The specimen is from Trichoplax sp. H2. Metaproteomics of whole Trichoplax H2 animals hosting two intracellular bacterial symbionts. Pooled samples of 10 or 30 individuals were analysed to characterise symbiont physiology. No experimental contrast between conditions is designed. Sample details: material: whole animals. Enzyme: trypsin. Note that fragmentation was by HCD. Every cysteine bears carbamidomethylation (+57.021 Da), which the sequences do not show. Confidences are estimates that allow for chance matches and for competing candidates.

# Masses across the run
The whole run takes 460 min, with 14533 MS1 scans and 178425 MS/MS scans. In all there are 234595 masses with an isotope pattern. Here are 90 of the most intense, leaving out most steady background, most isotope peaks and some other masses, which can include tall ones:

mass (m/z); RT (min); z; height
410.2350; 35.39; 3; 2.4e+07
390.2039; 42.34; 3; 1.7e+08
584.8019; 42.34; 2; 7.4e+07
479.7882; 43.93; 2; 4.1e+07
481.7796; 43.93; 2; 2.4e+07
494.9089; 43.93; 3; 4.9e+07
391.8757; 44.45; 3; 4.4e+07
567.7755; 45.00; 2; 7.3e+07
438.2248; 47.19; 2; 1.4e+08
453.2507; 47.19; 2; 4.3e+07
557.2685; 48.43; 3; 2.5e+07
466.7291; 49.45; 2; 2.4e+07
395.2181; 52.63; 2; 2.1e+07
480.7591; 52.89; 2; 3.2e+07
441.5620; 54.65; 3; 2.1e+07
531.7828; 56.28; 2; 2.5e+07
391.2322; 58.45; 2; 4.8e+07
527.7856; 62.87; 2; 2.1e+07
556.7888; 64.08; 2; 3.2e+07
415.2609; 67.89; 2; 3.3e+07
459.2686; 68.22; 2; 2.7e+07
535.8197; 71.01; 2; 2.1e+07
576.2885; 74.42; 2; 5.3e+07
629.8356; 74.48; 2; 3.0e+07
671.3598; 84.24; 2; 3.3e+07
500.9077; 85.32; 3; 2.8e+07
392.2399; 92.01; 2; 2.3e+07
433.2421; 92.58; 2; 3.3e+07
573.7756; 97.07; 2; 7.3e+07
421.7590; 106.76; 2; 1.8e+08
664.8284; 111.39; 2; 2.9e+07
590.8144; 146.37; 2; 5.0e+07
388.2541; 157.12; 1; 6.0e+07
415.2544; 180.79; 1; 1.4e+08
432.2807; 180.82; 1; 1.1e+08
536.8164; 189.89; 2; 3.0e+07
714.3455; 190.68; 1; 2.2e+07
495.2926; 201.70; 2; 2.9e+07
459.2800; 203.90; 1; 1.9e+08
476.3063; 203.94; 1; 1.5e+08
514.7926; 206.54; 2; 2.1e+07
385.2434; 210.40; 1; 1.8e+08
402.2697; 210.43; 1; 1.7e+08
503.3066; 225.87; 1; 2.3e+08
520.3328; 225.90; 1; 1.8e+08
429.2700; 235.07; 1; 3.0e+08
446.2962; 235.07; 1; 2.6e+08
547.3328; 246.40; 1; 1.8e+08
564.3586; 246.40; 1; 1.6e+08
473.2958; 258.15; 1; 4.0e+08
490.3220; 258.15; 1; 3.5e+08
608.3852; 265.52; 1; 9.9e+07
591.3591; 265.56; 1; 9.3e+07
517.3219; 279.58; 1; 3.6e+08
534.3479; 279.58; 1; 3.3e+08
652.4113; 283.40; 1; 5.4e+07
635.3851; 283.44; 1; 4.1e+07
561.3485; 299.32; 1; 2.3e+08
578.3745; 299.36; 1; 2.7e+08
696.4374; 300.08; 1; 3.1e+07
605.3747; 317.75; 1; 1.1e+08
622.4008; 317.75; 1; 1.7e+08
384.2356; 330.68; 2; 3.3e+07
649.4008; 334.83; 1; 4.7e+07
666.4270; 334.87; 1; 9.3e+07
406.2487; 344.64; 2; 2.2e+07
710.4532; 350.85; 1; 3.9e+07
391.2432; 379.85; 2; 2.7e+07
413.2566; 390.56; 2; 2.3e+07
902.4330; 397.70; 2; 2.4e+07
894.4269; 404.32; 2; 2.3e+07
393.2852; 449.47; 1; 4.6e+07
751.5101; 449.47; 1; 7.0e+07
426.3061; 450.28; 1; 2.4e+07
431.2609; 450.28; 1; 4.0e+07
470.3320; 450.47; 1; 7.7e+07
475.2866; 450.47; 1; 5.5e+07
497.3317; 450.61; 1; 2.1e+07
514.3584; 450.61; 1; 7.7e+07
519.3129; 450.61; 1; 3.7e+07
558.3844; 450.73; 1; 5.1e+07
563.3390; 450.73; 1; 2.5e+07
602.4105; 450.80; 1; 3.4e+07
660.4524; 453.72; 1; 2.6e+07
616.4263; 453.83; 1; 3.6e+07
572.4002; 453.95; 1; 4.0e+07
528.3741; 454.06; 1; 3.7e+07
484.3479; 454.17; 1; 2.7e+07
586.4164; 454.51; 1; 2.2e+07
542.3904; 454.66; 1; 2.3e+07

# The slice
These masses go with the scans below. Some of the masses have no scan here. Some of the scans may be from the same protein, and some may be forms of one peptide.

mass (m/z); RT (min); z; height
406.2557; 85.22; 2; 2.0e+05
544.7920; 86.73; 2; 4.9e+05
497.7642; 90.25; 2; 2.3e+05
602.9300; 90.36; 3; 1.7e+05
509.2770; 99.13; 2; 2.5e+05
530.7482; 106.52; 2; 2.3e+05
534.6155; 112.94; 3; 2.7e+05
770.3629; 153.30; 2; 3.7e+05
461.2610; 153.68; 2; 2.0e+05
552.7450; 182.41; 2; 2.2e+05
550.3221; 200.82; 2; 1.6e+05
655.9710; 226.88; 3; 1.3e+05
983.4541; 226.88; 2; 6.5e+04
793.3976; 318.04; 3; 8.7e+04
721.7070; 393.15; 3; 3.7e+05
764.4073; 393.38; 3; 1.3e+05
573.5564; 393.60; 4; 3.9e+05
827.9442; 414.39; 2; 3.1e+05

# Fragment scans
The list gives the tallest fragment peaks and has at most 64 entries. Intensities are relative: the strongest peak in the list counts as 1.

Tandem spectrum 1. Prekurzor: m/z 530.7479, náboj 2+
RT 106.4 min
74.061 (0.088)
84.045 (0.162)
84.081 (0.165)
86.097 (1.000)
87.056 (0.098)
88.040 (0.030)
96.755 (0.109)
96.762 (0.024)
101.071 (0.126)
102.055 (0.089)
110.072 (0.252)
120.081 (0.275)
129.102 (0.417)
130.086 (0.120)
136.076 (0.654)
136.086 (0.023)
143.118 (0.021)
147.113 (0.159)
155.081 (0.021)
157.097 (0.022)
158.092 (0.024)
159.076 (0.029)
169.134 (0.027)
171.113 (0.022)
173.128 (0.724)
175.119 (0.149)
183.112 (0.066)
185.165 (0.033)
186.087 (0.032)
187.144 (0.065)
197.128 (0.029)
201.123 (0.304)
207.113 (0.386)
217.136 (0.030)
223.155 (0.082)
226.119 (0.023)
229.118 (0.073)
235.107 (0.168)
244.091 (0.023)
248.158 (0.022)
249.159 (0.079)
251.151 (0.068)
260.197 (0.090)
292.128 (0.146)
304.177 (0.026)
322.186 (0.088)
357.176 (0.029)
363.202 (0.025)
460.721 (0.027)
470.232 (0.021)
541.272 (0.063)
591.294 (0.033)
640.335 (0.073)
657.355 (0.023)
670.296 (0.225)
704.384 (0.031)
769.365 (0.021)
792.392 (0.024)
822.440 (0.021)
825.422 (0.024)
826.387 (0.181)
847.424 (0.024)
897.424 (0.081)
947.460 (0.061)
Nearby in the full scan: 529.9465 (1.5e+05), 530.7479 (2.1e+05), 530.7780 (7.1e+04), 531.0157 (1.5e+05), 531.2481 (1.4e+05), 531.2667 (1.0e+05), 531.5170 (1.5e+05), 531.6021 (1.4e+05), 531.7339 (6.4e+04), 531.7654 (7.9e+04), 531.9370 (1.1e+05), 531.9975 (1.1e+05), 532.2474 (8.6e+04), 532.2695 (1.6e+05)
Ions assigned: 136.076 is Imm-Y | 207.113 is a(2) | 120.081 is Imm-F | 670.296 is y(5) | 826.387 is y(7) | 235.107 is b(2) | 175.119 is y(1) | 292.128 is b(3) | 74.061 is Imm-T | 322.186 is y(2) | 897.424 is y(8) | 304.177 is y(2)-H2O | 158.092 is y(1)-NH3 | 769.365 is y(6)
Best candidate: YAGVSTCFR
Confidence: 99%
Not ruled out: none in contention

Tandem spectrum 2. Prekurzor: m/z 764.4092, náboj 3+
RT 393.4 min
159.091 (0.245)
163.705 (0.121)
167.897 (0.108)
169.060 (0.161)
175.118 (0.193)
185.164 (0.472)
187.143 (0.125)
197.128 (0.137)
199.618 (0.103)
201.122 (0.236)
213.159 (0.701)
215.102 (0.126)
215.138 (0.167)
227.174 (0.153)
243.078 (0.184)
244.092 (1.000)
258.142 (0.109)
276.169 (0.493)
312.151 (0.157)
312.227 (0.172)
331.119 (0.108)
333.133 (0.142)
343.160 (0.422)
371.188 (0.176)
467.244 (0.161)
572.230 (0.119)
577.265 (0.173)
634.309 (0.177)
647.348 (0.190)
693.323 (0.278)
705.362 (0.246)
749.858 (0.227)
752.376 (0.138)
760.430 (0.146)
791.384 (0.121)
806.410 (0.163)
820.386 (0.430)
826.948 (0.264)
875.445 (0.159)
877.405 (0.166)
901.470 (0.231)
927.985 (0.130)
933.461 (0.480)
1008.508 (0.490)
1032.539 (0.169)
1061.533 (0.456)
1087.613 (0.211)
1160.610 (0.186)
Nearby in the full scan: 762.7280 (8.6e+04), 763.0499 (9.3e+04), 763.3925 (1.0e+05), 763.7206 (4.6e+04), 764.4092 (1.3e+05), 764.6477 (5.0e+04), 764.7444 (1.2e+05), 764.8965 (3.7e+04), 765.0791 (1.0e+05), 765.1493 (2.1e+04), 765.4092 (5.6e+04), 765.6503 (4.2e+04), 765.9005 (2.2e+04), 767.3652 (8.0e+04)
Ions assigned: 276.169 is b(2) | 1008.508 is y(17)++ | 933.461 is y(7) | 1061.533 is y(8) | 820.386 is y(6) | 343.160 is VDQ internal | 705.362 is y(5) | 159.091 is Imm-W | 901.470 is y(15)++ | 1160.610 is y(9) | 1032.539 is b(9) | 467.244 is y(7)++
Best candidate: FKDVSLVDQVVQLDSEWRK
Confidence: 90%
Not ruled out: none in contention

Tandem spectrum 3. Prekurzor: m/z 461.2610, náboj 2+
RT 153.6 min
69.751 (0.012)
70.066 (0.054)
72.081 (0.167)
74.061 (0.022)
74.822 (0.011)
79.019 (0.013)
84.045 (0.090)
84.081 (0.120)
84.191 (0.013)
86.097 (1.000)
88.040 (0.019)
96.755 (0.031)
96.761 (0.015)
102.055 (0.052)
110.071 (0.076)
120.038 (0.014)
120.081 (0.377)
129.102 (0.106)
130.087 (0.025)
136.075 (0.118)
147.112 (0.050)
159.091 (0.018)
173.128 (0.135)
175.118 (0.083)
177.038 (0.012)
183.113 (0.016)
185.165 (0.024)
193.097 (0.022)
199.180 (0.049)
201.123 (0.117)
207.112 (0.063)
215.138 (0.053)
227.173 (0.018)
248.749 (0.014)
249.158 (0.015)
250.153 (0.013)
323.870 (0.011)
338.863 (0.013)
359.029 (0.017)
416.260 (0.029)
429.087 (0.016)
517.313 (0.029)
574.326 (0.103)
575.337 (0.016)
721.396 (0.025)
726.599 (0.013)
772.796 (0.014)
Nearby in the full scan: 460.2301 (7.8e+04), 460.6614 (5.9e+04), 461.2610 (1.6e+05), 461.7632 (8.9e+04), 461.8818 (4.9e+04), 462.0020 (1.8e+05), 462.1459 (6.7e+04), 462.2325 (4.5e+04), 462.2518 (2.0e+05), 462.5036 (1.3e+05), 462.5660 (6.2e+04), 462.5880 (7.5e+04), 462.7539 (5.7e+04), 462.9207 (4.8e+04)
Ions assigned: 86.097 is Imm-L/I | 120.081 is Imm-F | 173.128 is a(2) | 201.123 is b(2) | 574.326 is y(6) | 175.118 is y(1) | 517.313 is y(5) | 416.260 is y(4) | 721.396 is y(7) | 74.061 is Imm-T | 183.113 is b(2)-H2O | 250.153 is y(5)-H2O++
Best candidate: LSFGTAGLR
Confidence: 99%
Not ruled out: none in contention

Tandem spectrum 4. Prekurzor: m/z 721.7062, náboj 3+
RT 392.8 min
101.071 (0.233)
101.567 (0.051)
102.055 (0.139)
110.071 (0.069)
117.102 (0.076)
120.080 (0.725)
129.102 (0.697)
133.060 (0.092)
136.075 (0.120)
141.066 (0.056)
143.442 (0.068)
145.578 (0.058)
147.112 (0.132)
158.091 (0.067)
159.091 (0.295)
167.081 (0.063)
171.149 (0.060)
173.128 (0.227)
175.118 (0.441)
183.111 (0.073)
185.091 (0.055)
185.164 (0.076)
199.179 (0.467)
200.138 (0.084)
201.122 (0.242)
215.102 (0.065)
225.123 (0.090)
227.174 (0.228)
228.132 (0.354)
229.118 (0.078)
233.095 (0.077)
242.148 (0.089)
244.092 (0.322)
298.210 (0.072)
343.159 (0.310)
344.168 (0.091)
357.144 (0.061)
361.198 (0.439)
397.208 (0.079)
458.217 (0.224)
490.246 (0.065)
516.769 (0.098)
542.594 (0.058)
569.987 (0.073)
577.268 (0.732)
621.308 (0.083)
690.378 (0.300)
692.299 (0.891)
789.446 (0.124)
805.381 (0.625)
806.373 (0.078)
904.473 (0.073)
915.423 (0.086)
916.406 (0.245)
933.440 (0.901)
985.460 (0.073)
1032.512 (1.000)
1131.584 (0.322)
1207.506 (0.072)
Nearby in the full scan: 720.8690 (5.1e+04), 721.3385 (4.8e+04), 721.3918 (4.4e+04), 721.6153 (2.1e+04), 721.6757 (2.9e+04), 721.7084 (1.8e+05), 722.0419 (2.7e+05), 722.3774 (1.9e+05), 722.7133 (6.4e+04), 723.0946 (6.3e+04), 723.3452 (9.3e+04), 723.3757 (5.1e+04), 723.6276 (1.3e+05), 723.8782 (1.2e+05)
Ions assigned: 1032.512 is y(8) | 933.440 is y(7) | 692.299 is y(5) | 577.268 is y(4) | 120.080 is Imm-F | 805.381 is y(6) | 175.118 is y(1) | 361.198 is y(2) | 228.132 is QV internal | 244.092 is DQ internal | 343.159 is VDQ internal | 690.378 is b(6) | 159.091 is Imm-W | 916.406 is y(7)-NH3 | 201.122 is SL internal | 101.071 is Imm-Q | 173.128 is SL-CO internal | 458.217 is y(7)-H2O++ | 102.055 is Imm-E | 789.446 is b(7) | 516.769 is b(9)++ | 344.168 is y(2)-NH3 | 242.148 is QL internal | 915.423 is y(7)-H2O | 200.138 is QV-CO internal | 621.308 is y(10)-H2O++ | 229.118 is LD internal | 904.473 is b(8) | 183.111 is SL-H2O internal | 158.091 is y(1)-NH3 | 215.102 is DV internal | 490.246 is y(3)
Best candidate: FKDVSLVDQVVQLDSEWR
Confidence: 98%
Not ruled out: none in contention

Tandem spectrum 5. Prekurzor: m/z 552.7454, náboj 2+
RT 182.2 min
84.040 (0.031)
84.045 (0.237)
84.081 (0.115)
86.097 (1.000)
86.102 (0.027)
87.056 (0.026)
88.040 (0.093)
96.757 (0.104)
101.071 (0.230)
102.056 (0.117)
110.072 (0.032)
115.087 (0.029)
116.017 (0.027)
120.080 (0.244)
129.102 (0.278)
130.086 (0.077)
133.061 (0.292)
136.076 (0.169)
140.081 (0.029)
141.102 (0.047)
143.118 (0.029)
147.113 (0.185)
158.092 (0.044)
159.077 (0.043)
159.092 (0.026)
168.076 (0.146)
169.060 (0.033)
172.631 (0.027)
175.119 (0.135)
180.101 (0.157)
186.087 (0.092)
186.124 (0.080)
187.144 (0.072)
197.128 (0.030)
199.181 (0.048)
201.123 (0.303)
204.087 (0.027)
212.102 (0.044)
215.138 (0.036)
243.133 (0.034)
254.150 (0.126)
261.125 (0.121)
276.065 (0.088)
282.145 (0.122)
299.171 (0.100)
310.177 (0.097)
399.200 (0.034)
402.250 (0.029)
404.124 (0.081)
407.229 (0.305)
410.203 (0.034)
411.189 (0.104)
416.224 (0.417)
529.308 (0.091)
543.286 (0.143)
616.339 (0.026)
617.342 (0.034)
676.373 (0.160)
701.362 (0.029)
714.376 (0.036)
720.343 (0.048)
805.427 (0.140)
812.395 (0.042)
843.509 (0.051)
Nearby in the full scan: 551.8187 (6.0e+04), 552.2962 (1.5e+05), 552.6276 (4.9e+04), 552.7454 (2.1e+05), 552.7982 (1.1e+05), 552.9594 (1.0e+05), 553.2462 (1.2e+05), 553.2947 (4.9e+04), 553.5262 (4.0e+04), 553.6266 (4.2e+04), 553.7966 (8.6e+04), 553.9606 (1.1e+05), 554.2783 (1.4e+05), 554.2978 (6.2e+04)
Ions assigned: 407.229 is y(3) | 129.102 is y(1)-H2O | 120.080 is Imm-F | 84.045 is Imm-Q-NH3 | 101.071 is Imm-Q | 147.113 is y(1) | 136.076 is Imm-Y | 84.081 is Imm-K-NH3 | 310.177 is y(2) | 88.040 is a(1) | 276.065 is b(2) | 404.124 is b(3) | 130.086 is y(1)-NH3 | 812.395 is y(6)-NH3 | 701.362 is y(5)
Best candidate: DCQFFPYK
Confidence: 98%
Not ruled out: none in contention
Another precursor seems to contribute: QGIEFLPGSR (2+), giving 175.119 is y(1) | 186.087 is b(2) | 299.171 is b(3) | 416.224 is y(4) | 529.308 is y(5) | 676.373 is y(6)

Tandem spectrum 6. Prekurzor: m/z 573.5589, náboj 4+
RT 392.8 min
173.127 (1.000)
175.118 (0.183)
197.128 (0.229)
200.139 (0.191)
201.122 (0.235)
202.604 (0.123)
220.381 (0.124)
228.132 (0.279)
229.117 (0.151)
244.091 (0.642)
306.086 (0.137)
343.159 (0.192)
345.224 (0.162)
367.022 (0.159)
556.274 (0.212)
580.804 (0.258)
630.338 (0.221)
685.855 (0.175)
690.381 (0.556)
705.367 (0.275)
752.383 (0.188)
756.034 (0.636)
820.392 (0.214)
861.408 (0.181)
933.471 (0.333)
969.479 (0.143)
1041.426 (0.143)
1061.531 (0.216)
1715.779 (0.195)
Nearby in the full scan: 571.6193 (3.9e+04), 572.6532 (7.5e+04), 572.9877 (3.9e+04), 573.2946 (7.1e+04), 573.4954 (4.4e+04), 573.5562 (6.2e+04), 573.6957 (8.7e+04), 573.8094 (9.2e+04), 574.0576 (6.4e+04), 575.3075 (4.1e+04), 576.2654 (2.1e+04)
Same neutral mass as scan 2, in a different charge state. The peaks in common include that scan's y(5), y(6), y(7) and y(8).
Ions assigned: 690.381 is b(6) | 933.471 is y(7) | 705.367 is y(5) | 580.804 is y(9)++ | 630.338 is y(10)++ | 1061.531 is y(8) | 820.392 is y(6) | 343.159 is VDQ internal | 685.855 is y(11)-NH3++
Best candidate: FKDVSLVDQVVQLDSEWRK
Confidence: 90%
Not ruled out: none in contention

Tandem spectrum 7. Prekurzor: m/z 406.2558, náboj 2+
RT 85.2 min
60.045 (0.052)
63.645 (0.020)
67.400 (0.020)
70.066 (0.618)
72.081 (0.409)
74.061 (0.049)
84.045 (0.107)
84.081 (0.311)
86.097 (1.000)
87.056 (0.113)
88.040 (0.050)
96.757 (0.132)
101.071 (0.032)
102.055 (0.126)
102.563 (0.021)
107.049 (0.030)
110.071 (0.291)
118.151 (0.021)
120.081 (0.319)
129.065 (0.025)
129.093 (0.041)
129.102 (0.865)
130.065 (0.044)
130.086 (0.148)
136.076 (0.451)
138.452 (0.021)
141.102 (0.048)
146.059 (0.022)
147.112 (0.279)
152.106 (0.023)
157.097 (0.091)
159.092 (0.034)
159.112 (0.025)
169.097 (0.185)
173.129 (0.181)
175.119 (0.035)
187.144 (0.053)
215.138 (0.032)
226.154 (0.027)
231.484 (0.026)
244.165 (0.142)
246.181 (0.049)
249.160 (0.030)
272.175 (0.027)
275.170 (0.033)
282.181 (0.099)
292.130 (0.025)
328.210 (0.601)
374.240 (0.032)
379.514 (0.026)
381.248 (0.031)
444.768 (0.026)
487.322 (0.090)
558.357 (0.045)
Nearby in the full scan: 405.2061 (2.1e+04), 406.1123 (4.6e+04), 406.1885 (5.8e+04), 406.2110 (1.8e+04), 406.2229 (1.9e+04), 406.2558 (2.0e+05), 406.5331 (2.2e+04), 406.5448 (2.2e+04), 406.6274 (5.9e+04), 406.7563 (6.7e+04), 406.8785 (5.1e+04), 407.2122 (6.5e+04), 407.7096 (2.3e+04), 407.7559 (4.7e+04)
Ions assigned: 86.097 is Imm-L/I | 129.102 is a(2) | 70.066 is Imm-P | 328.210 is y(6)++ | 72.081 is Imm-V | 84.081 is Imm-K-NH3 | 147.112 is y(1) | 169.097 is PA internal | 130.086 is y(1)-NH3 | 244.165 is y(4)++ | 84.045 is Imm-Q-NH3 | 282.181 is PAI internal | 157.097 is b(2) | 487.322 is y(4) | 141.102 is PA-CO internal | 558.357 is y(5) | 275.170 is y(2) | 374.240 is y(3) | 101.071 is Imm-Q | 381.248 is VPAI internal | 226.154 is a(3)
Best candidate: GVPAIVQK
Confidence: 99%
Not ruled out: none in contention

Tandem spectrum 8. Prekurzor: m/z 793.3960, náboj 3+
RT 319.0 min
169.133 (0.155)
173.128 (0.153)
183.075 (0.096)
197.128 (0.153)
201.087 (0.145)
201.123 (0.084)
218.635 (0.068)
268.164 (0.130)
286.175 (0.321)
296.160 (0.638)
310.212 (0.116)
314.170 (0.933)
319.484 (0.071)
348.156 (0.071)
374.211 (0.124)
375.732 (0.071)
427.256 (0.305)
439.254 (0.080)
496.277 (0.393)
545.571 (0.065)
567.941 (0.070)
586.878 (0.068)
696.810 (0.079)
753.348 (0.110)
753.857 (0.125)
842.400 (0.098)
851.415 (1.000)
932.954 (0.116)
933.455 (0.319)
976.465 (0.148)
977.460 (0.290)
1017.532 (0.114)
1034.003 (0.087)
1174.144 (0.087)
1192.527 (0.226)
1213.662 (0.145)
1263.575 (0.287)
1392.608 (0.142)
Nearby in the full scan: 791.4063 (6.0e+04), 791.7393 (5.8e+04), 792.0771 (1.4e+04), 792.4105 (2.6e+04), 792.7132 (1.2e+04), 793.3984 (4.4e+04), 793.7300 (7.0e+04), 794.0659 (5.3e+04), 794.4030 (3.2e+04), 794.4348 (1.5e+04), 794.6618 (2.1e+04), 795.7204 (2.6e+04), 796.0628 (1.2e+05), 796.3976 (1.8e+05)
Ions assigned: none made
Best candidate: none found

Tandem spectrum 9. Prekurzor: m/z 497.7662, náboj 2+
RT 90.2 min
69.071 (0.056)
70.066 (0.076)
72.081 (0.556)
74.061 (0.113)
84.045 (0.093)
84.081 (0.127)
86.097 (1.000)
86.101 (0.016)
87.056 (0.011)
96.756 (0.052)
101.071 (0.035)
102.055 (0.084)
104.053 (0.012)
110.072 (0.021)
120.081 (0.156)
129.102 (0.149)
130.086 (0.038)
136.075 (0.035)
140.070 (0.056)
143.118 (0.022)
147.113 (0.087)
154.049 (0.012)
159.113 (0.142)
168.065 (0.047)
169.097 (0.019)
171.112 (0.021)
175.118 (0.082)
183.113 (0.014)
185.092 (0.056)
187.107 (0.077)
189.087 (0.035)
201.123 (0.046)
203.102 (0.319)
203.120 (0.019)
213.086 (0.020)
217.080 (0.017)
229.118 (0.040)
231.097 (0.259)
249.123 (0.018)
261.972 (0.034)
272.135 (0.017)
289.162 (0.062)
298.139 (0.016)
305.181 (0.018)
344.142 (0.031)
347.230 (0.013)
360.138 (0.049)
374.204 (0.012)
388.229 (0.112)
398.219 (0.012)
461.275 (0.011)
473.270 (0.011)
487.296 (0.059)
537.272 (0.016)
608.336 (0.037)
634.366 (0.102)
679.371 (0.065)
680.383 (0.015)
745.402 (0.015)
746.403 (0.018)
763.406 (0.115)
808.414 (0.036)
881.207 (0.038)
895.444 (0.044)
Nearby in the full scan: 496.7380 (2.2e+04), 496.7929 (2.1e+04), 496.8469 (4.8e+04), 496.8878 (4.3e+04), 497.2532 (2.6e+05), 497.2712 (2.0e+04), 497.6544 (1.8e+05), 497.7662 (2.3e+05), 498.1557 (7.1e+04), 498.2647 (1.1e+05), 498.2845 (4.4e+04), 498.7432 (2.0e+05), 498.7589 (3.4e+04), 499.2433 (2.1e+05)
Ions assigned: 86.097 is Imm-L/I | 72.081 is Imm-V | 120.081 is Imm-F | 129.102 is y(1)-H2O | 159.113 is a(2) | 84.081 is Imm-K-NH3 | 84.045 is Imm-E-H2O | 147.113 is y(1) | 102.055 is Imm-E | 187.107 is b(2) | 679.371 is y(6) | 201.123 is SI internal | 895.444 is y(8) | 130.086 is y(1)-NH3 | 608.336 is y(5) | 808.414 is y(7) | 189.087 is SE-CO internal | 169.097 is b(2)-H2O | 217.080 is SE internal | 298.139 is b(3)-H2O | 183.113 is SI-H2O internal | 347.230 is y(3) | 461.275 is y(4) | 87.056 is Imm-N
Best candidate: VSEAFNSIK
Confidence: 99%
Not ruled out: none in contention
Another precursor seems to contribute: TEEFVVNR (2+), giving 175.118 is y(1) | 231.097 is b(2) | 289.162 is y(2) | 360.138 is b(3) | 388.229 is y(3) | 487.296 is y(4) | 634.366 is y(5) | 763.406 is y(6)

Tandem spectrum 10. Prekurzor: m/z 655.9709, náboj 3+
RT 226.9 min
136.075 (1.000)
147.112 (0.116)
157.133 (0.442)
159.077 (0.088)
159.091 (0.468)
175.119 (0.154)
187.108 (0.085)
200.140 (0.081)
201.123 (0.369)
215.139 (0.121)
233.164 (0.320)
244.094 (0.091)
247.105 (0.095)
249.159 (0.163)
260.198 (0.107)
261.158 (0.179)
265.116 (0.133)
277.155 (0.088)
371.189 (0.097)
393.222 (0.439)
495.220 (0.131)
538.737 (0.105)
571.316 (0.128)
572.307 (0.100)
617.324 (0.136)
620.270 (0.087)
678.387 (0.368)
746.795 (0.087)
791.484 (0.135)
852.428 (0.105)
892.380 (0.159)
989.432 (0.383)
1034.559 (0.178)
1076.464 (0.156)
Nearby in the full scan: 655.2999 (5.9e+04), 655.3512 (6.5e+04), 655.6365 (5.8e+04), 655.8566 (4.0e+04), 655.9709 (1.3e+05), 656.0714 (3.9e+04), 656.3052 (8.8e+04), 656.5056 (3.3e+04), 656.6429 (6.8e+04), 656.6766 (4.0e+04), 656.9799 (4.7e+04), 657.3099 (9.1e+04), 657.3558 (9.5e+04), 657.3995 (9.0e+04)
Ions assigned: 159.091 is Imm-W | 989.432 is y(8) | 892.380 is y(7) | 1076.464 is y(9) | 617.324 is b(5) | 495.220 is y(8)++ | 215.139 is a(2) | 147.112 is y(1) | 538.737 is y(9)++ | 371.189 is b(3)
Best candidate: IEQFVLCSPNDNESWK
Confidence: 90%
Not ruled out: none in contention

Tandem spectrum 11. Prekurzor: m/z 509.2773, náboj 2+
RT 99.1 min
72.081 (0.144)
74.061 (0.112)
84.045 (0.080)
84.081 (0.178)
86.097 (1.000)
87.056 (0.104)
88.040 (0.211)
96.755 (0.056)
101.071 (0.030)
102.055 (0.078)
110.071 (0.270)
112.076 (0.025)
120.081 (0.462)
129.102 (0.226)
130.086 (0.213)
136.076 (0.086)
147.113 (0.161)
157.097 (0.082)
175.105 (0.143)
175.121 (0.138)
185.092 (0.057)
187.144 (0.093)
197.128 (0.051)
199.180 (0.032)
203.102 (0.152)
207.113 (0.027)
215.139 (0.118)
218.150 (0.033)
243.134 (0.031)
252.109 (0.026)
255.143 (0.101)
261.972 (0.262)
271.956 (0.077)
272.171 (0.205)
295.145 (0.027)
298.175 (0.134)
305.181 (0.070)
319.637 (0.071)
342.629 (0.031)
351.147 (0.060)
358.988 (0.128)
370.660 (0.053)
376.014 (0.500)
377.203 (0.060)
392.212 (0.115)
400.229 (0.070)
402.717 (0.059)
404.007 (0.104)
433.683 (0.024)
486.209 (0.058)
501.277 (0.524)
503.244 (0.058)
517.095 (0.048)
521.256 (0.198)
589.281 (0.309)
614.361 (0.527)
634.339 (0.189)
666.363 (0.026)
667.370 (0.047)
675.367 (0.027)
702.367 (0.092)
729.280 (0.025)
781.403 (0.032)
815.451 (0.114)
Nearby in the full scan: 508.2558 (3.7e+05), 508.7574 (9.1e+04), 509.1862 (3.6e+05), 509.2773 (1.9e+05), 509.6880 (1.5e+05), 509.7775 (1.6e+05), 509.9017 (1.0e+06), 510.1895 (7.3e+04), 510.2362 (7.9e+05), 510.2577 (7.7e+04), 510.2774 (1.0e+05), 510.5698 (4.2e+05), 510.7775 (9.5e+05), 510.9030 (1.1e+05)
Ions assigned: 86.097 is Imm-L/I | 589.281 is y(5) | 129.102 is y(1)-H2O | 130.086 is y(1)-NH3 | 88.040 is Imm-D | 84.081 is Imm-K-NH3 | 147.113 is y(1) | 203.102 is b(2) | 175.105 is a(2) | 298.175 is b(3)-H2O | 815.451 is y(7) | 74.061 is a(1) | 702.367 is y(6) | 84.045 is Imm-E-H2O | 102.055 is Imm-E | 377.203 is y(3) | 185.092 is b(2)-H2O | 295.145 is y(5)++
Best candidate: TTILPDTEK
Confidence: 99%
Not ruled out: none in contention
Another precursor seems to contribute: SFHNCTFLESSAK (3+), giving 218.150 is y(2) | 305.181 is y(3) | 392.212 is y(4) | 486.209 is b(4) | 521.256 is y(5) | 634.339 is y(6) | 781.403 is y(7)

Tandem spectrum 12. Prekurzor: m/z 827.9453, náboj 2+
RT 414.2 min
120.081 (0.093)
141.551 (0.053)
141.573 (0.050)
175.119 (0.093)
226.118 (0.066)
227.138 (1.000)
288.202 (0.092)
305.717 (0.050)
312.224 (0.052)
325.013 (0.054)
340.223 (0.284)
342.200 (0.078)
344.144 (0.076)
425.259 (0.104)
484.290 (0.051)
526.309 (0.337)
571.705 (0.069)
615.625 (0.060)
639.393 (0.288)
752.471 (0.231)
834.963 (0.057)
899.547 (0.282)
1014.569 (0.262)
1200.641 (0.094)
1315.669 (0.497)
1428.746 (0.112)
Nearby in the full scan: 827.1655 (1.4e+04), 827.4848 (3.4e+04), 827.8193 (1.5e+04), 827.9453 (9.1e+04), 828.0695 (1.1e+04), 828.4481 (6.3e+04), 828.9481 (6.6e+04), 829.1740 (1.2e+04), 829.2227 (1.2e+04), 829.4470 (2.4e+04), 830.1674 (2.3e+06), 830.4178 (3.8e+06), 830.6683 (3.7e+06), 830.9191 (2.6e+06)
Ions assigned: 227.138 is b(2) | 1315.669 is y(11) | 526.309 is y(4) | 639.393 is y(5) | 340.223 is b(3) | 899.547 is y(7) | 1014.569 is y(8) | 752.471 is y(6) | 1428.746 is y(12) | 425.259 is y(3) | 1200.641 is y(10) | 175.119 is y(1) | 120.081 is Imm-F | 288.202 is y(2) | 342.200 is LLD internal | 344.144 is LDD internal | 312.224 is a(3)
Best candidate: [Acetyl]-ALLDDADFIITHIR
Confidence: 99%
Not ruled out: none in contention

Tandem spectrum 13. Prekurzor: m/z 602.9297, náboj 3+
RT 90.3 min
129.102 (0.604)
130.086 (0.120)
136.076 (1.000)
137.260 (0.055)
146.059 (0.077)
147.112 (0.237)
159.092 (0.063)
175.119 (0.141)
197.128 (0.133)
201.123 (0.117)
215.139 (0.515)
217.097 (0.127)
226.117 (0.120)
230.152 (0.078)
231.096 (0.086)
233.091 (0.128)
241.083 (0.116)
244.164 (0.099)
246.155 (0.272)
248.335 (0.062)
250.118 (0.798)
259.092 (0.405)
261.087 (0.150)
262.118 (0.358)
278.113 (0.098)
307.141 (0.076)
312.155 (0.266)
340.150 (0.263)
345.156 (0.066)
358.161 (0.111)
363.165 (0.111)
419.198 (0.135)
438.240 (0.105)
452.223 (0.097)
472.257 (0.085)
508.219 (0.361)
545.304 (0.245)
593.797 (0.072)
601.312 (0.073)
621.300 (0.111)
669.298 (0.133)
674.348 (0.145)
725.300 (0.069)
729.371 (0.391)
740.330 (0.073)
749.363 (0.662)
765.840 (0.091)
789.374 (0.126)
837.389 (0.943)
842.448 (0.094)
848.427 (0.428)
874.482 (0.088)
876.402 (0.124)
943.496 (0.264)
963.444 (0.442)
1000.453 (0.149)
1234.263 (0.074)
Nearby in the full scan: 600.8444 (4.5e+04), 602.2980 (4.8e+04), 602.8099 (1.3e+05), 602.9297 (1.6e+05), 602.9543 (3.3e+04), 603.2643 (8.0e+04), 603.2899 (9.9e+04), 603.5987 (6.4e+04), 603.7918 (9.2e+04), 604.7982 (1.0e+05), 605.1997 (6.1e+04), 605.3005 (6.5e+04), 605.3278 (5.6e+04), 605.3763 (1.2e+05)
Ions assigned: 136.076 is Imm-Y | 837.389 is y(8) | 250.118 is a(2) | 129.102 is y(1)-H2O | 147.112 is y(1) | 261.087 is b(2)-NH3 | 1000.453 is y(9) | 419.198 is y(8)++ | 669.298 is y(6) | 130.086 is y(1)-NH3 | 278.113 is b(2) | 740.330 is y(7)
Best candidate: NYDGDNKYPAACGSFK
Confidence: 90%
Not ruled out: none in contention

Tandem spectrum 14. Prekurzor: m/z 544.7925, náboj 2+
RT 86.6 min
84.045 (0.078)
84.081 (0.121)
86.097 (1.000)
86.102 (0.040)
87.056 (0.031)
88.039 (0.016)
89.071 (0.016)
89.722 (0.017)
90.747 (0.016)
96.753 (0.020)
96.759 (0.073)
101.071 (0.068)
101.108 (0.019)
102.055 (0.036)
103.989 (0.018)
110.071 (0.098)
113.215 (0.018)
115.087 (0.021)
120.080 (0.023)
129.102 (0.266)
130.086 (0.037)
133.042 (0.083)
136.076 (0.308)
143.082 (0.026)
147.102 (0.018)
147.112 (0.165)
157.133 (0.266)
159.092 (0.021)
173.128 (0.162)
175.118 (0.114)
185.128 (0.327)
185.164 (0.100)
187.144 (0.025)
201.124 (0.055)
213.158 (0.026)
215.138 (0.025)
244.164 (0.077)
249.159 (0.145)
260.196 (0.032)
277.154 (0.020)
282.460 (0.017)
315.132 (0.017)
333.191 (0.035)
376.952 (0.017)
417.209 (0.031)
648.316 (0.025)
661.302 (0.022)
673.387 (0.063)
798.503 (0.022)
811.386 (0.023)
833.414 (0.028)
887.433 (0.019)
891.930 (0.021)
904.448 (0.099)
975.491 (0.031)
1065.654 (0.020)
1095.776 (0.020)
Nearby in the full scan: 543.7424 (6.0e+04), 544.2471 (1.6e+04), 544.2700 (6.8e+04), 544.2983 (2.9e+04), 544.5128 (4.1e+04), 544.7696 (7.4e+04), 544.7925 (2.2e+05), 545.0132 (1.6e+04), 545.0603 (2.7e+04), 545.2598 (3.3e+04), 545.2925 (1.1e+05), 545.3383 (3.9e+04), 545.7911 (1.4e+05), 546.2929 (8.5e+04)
Ions assigned: 86.097 is Imm-L/I | 185.128 is b(2) | 157.133 is a(2) | 129.102 is y(1)-H2O | 147.112 is y(1) | 84.081 is Imm-K-NH3 | 185.164 is VI-CO internal | 904.448 is y(8) | 133.042 is Imm-C(cam) | 84.045 is Imm-E-H2O | 673.387 is y(6) | 130.086 is y(1)-NH3 | 102.055 is Imm-E | 260.196 is y(2) | 417.209 is y(7)++ | 975.491 is y(9) | 87.056 is Imm-N | 833.414 is y(7) | 143.082 is AA internal | 213.158 is VI internal | 811.386 is b(8)-H2O | 115.087 is AA-CO internal | 101.108 is Imm-K | 887.433 is y(8)-NH3
Best candidate: IAACNAEVIK
Confidence: 99%
Not ruled out: none in contention

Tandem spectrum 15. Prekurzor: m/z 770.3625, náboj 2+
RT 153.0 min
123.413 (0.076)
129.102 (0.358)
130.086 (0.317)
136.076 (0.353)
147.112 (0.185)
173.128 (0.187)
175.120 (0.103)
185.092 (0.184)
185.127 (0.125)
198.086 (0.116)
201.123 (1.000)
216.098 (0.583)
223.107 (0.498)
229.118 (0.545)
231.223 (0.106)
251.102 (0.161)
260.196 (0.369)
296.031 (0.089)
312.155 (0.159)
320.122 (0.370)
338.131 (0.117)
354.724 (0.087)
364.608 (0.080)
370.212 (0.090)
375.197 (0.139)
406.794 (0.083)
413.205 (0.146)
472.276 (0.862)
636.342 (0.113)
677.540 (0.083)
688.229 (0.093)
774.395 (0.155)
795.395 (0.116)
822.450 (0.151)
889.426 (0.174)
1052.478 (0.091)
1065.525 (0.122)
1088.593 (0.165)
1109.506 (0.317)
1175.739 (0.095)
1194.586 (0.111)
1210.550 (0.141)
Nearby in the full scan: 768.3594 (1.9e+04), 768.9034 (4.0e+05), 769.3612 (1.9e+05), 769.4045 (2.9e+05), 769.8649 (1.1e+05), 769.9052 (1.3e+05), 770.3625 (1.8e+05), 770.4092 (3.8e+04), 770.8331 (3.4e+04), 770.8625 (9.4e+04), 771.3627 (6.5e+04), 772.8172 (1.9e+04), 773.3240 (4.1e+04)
Ions assigned: 201.123 is a(2) | 472.276 is y(4) | 216.098 is SQ internal | 229.118 is b(2) | 260.196 is y(2) | 129.102 is y(1)-H2O | 136.076 is Imm-Y | 130.086 is y(1)-NH3 | 1109.506 is y(10) | 147.112 is y(1) | 889.426 is y(8) | 312.155 is b(3)-H2O | 774.395 is y(7) | 413.205 is b(4)-H2O | 1210.550 is y(11) | 198.086 is SQ-H2O internal | 1052.478 is y(9)
Best candidate: DLTTGYDSSQPDLK
Confidence: 99%
Not ruled out: none in contention

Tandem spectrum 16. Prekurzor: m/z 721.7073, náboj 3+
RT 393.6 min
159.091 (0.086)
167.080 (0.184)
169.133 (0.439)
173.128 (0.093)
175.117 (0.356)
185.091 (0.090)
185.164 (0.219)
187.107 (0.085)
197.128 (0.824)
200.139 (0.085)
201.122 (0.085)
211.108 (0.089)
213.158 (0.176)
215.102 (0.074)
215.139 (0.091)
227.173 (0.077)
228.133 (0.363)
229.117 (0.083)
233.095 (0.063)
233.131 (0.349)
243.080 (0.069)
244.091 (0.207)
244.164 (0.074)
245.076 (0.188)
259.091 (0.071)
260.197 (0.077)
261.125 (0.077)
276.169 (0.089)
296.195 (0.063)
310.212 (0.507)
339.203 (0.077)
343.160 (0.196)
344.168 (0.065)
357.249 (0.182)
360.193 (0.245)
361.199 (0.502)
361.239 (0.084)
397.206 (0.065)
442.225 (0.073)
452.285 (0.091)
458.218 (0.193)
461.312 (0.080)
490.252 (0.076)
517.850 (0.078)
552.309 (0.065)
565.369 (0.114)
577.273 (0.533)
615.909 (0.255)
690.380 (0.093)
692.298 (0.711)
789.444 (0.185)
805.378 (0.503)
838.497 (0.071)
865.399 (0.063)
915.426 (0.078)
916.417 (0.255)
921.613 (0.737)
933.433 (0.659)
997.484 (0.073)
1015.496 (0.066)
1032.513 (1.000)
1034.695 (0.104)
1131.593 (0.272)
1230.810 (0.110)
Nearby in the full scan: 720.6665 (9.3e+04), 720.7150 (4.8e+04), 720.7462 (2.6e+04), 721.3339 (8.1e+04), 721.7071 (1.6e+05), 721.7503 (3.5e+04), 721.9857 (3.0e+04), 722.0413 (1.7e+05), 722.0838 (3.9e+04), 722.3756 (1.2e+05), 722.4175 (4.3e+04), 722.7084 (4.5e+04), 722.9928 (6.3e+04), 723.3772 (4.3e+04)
The same precursor as scan 4. Recurring here: that scan's b(7), y(1), y(2), y(4), y(5), y(6), y(7) and y(8).
Ions assigned: 1032.513 is y(8) | 692.298 is y(5) | 933.433 is y(7) | 577.273 is y(4) | 805.378 is y(6) | 361.199 is y(2) | 228.133 is QV internal | 175.117 is y(1) | 1131.593 is b(10) | 916.417 is y(7)-NH3 | 185.164 is LV-CO internal | 244.091 is DQ internal | 343.160 is VDQ internal | 458.218 is y(7)-H2O++ | 789.444 is b(7) | 213.158 is LV internal | 690.380 is b(6) | 173.128 is SL-CO internal | 276.169 is b(2) | 159.091 is Imm-W | 201.122 is SL internal | 187.107 is VS internal | 200.139 is QV-CO internal | 229.117 is LD internal | 915.426 is y(7)-H2O | 215.102 is DV internal | 442.225 is VDQV internal | 1015.496 is b(9)-NH3 | 344.168 is y(2)-NH3
Best candidate: FKDVSLVDQVVQLDSEWR
Confidence: 99%
Not ruled out: none in contention

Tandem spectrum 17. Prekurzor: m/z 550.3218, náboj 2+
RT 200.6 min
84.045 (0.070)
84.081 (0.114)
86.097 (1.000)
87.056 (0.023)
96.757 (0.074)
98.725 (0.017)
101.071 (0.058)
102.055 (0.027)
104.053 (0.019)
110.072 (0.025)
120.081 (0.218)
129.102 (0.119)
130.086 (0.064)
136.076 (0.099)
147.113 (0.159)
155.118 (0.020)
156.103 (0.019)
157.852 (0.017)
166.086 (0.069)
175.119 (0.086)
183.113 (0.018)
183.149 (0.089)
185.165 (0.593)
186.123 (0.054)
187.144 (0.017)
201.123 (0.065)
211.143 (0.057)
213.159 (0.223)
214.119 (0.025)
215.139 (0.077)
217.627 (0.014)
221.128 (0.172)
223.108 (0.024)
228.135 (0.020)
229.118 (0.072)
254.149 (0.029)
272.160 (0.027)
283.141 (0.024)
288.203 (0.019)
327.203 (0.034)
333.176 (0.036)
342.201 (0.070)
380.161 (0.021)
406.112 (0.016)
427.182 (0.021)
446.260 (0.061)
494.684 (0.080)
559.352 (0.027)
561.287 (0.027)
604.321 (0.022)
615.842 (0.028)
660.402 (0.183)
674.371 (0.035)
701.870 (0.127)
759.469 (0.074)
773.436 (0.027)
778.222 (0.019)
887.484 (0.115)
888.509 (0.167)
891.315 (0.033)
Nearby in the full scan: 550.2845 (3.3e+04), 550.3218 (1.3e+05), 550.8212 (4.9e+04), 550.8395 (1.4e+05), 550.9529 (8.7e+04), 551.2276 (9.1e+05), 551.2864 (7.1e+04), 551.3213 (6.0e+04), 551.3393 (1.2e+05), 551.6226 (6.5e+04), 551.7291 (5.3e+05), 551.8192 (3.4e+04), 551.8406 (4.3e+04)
Ions assigned: 86.097 is Imm-L/I | 185.165 is a(2) | 213.159 is b(2) | 147.113 is y(1) | 129.102 is y(1)-H2O | 887.484 is y(8) | 84.081 is Imm-K-NH3 | 229.118 is ID internal | 84.045 is Imm-E-H2O | 201.123 is ID-CO internal | 130.086 is y(1)-NH3 | 446.260 is y(4) | 186.123 is NV-CO internal | 333.176 is y(3) | 674.371 is y(6) | 327.203 is b(3) | 561.287 is y(5) | 102.055 is Imm-E | 773.436 is y(7) | 214.119 is NV internal | 87.056 is Imm-N | 228.135 is LN internal
Best candidate: VLNVIDLGEK
Confidence: 99%
Not ruled out: none in contention
Another precursor seems to contribute: IVEVTSALLR (2+), giving 175.119 is y(1) | 288.203 is y(2) | 342.201 is b(3) | 559.352 is y(5) | 660.402 is y(6) | 759.469 is y(7) | 888.509 is y(8)

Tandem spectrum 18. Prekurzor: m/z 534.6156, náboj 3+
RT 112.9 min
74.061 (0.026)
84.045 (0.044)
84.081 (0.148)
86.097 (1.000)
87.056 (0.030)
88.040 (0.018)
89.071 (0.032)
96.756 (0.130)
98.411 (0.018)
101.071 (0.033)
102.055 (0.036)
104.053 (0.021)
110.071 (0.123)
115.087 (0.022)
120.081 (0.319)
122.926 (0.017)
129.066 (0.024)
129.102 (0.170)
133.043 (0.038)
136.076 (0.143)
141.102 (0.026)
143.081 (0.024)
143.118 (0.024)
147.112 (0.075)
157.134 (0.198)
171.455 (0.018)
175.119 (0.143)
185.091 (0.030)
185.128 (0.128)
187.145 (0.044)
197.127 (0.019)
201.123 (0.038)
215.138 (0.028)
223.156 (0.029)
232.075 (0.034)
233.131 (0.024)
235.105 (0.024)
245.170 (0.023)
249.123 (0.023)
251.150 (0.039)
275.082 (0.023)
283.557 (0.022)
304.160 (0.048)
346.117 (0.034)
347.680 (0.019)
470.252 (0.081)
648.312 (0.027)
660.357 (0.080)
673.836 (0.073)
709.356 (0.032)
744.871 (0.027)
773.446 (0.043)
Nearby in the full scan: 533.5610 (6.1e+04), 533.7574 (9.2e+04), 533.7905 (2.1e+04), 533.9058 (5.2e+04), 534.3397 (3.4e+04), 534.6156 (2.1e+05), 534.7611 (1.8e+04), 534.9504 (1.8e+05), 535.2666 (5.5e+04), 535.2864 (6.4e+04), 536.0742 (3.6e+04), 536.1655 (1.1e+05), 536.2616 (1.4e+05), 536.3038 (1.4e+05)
Against scan 14, the neutral mass is about 513.25 Da heavier. Shared peaks include that scan's b(2). Moved by the same mass, divided by the ion's charge: scan 14's y(1) to 660.357 (y(5) here), y(2) to 773.446 (y(6) here), y(7)++ to 673.836 (y(11)++ here).
Ions assigned: 86.097 is Imm-L/I | 157.134 is a(2) | 84.081 is Imm-K-NH3 | 175.119 is y(1) | 185.128 is b(2) | 660.357 is y(5) | 673.836 is y(11)++ | 304.160 is y(2) | 84.045 is Imm-E-H2O | 773.446 is y(6) | 133.043 is Imm-C(cam) | 102.055 is Imm-E | 232.075 is AC internal | 346.117 is ACN internal | 709.356 is y(12)++ | 87.056 is Imm-N | 744.871 is y(13)++ | 143.081 is AA internal | 115.087 is AA-CO internal
Best candidate: IAACNAEVIKVEER
Confidence: 99%
Not ruled out: none in contention

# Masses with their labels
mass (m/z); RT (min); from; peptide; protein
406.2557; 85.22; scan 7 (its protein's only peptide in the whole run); GVPAIVQK; WH1 domain-containing protein (B3RS72) (rests on one peptide)
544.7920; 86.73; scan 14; IAACNAEVIK; serine--tRNA ligase (B3RWV6)
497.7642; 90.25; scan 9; VSEAFNSIK; alanine transaminase (B3RVC4)
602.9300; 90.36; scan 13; NYDGDNKYPAACGSFK; Phosphoglucomutase-2 (B3RXI5)
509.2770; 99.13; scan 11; TTILPDTEK; alanine transaminase (B3RVC4)
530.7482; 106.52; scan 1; YAGVSTCFR; serine--tRNA ligase (B3RWV6)
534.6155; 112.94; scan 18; IAACNAEVIKVEER; serine--tRNA ligase (B3RWV6)
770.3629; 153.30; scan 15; DLTTGYDSSQPDLK; Phosphoglucomutase-2 (B3RXI5)
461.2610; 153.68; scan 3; LSFGTAGLR; Phosphoglucomutase-2 (B3RXI5)
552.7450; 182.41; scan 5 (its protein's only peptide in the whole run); DCQFFPYK; Cupin-like domain-containing protein (B3RVH5) (rests on one peptide)
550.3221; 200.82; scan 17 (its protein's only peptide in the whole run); VLNVIDLGEK; EIPR1-like beta-propeller domain-containing protein (B3S2M9) (rests on one peptide)
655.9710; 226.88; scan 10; IEQFVLCSPNDNESWK; serine--tRNA ligase (B3RWV6)
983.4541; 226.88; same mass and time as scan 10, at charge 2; IEQFVLCSPNDNESWK; serine--tRNA ligase (B3RWV6)
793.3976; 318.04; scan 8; unassigned; -
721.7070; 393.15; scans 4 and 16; FKDVSLVDQVVQLDSEWR; serine--tRNA ligase (B3RWV6)
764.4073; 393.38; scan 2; FKDVSLVDQVVQLDSEWRK; serine--tRNA ligase (B3RWV6)
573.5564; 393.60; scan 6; FKDVSLVDQVVQLDSEWRK; serine--tRNA ligase (B3RWV6)
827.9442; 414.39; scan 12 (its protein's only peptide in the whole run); [Acetyl]-ALLDDADFIITHIR; Target of rapamycin complex 2 subunit MAPKAP1 (B3RIM0) (rests on one peptide)

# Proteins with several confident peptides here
- Scans 1, 2, 4, 6, 10, 14, 16 and 18: 6 peptides of serine--tRNA ligase (TRIADDRAFT_25588, B3RWV6, Trichoplax adhaerens). These scans cover residues 27-45, 115-128, 294-302 and 324-339 of its 491 residues.
- Scans 3, 13 and 15: 3 peptides of Phosphoglucomutase-2 (TRIADDRAFT_26086, B3RXI5, Trichoplax adhaerens). These scans cover residues 58-66, 495-510 and 516-529 of its 612 residues.
- Scans 9 and 11: 2 peptides of alanine transaminase (TRIADDRAFT_50189, B3RVC4, Trichoplax adhaerens). These scans cover residues 365-373 and 440-448 of its 469 residues.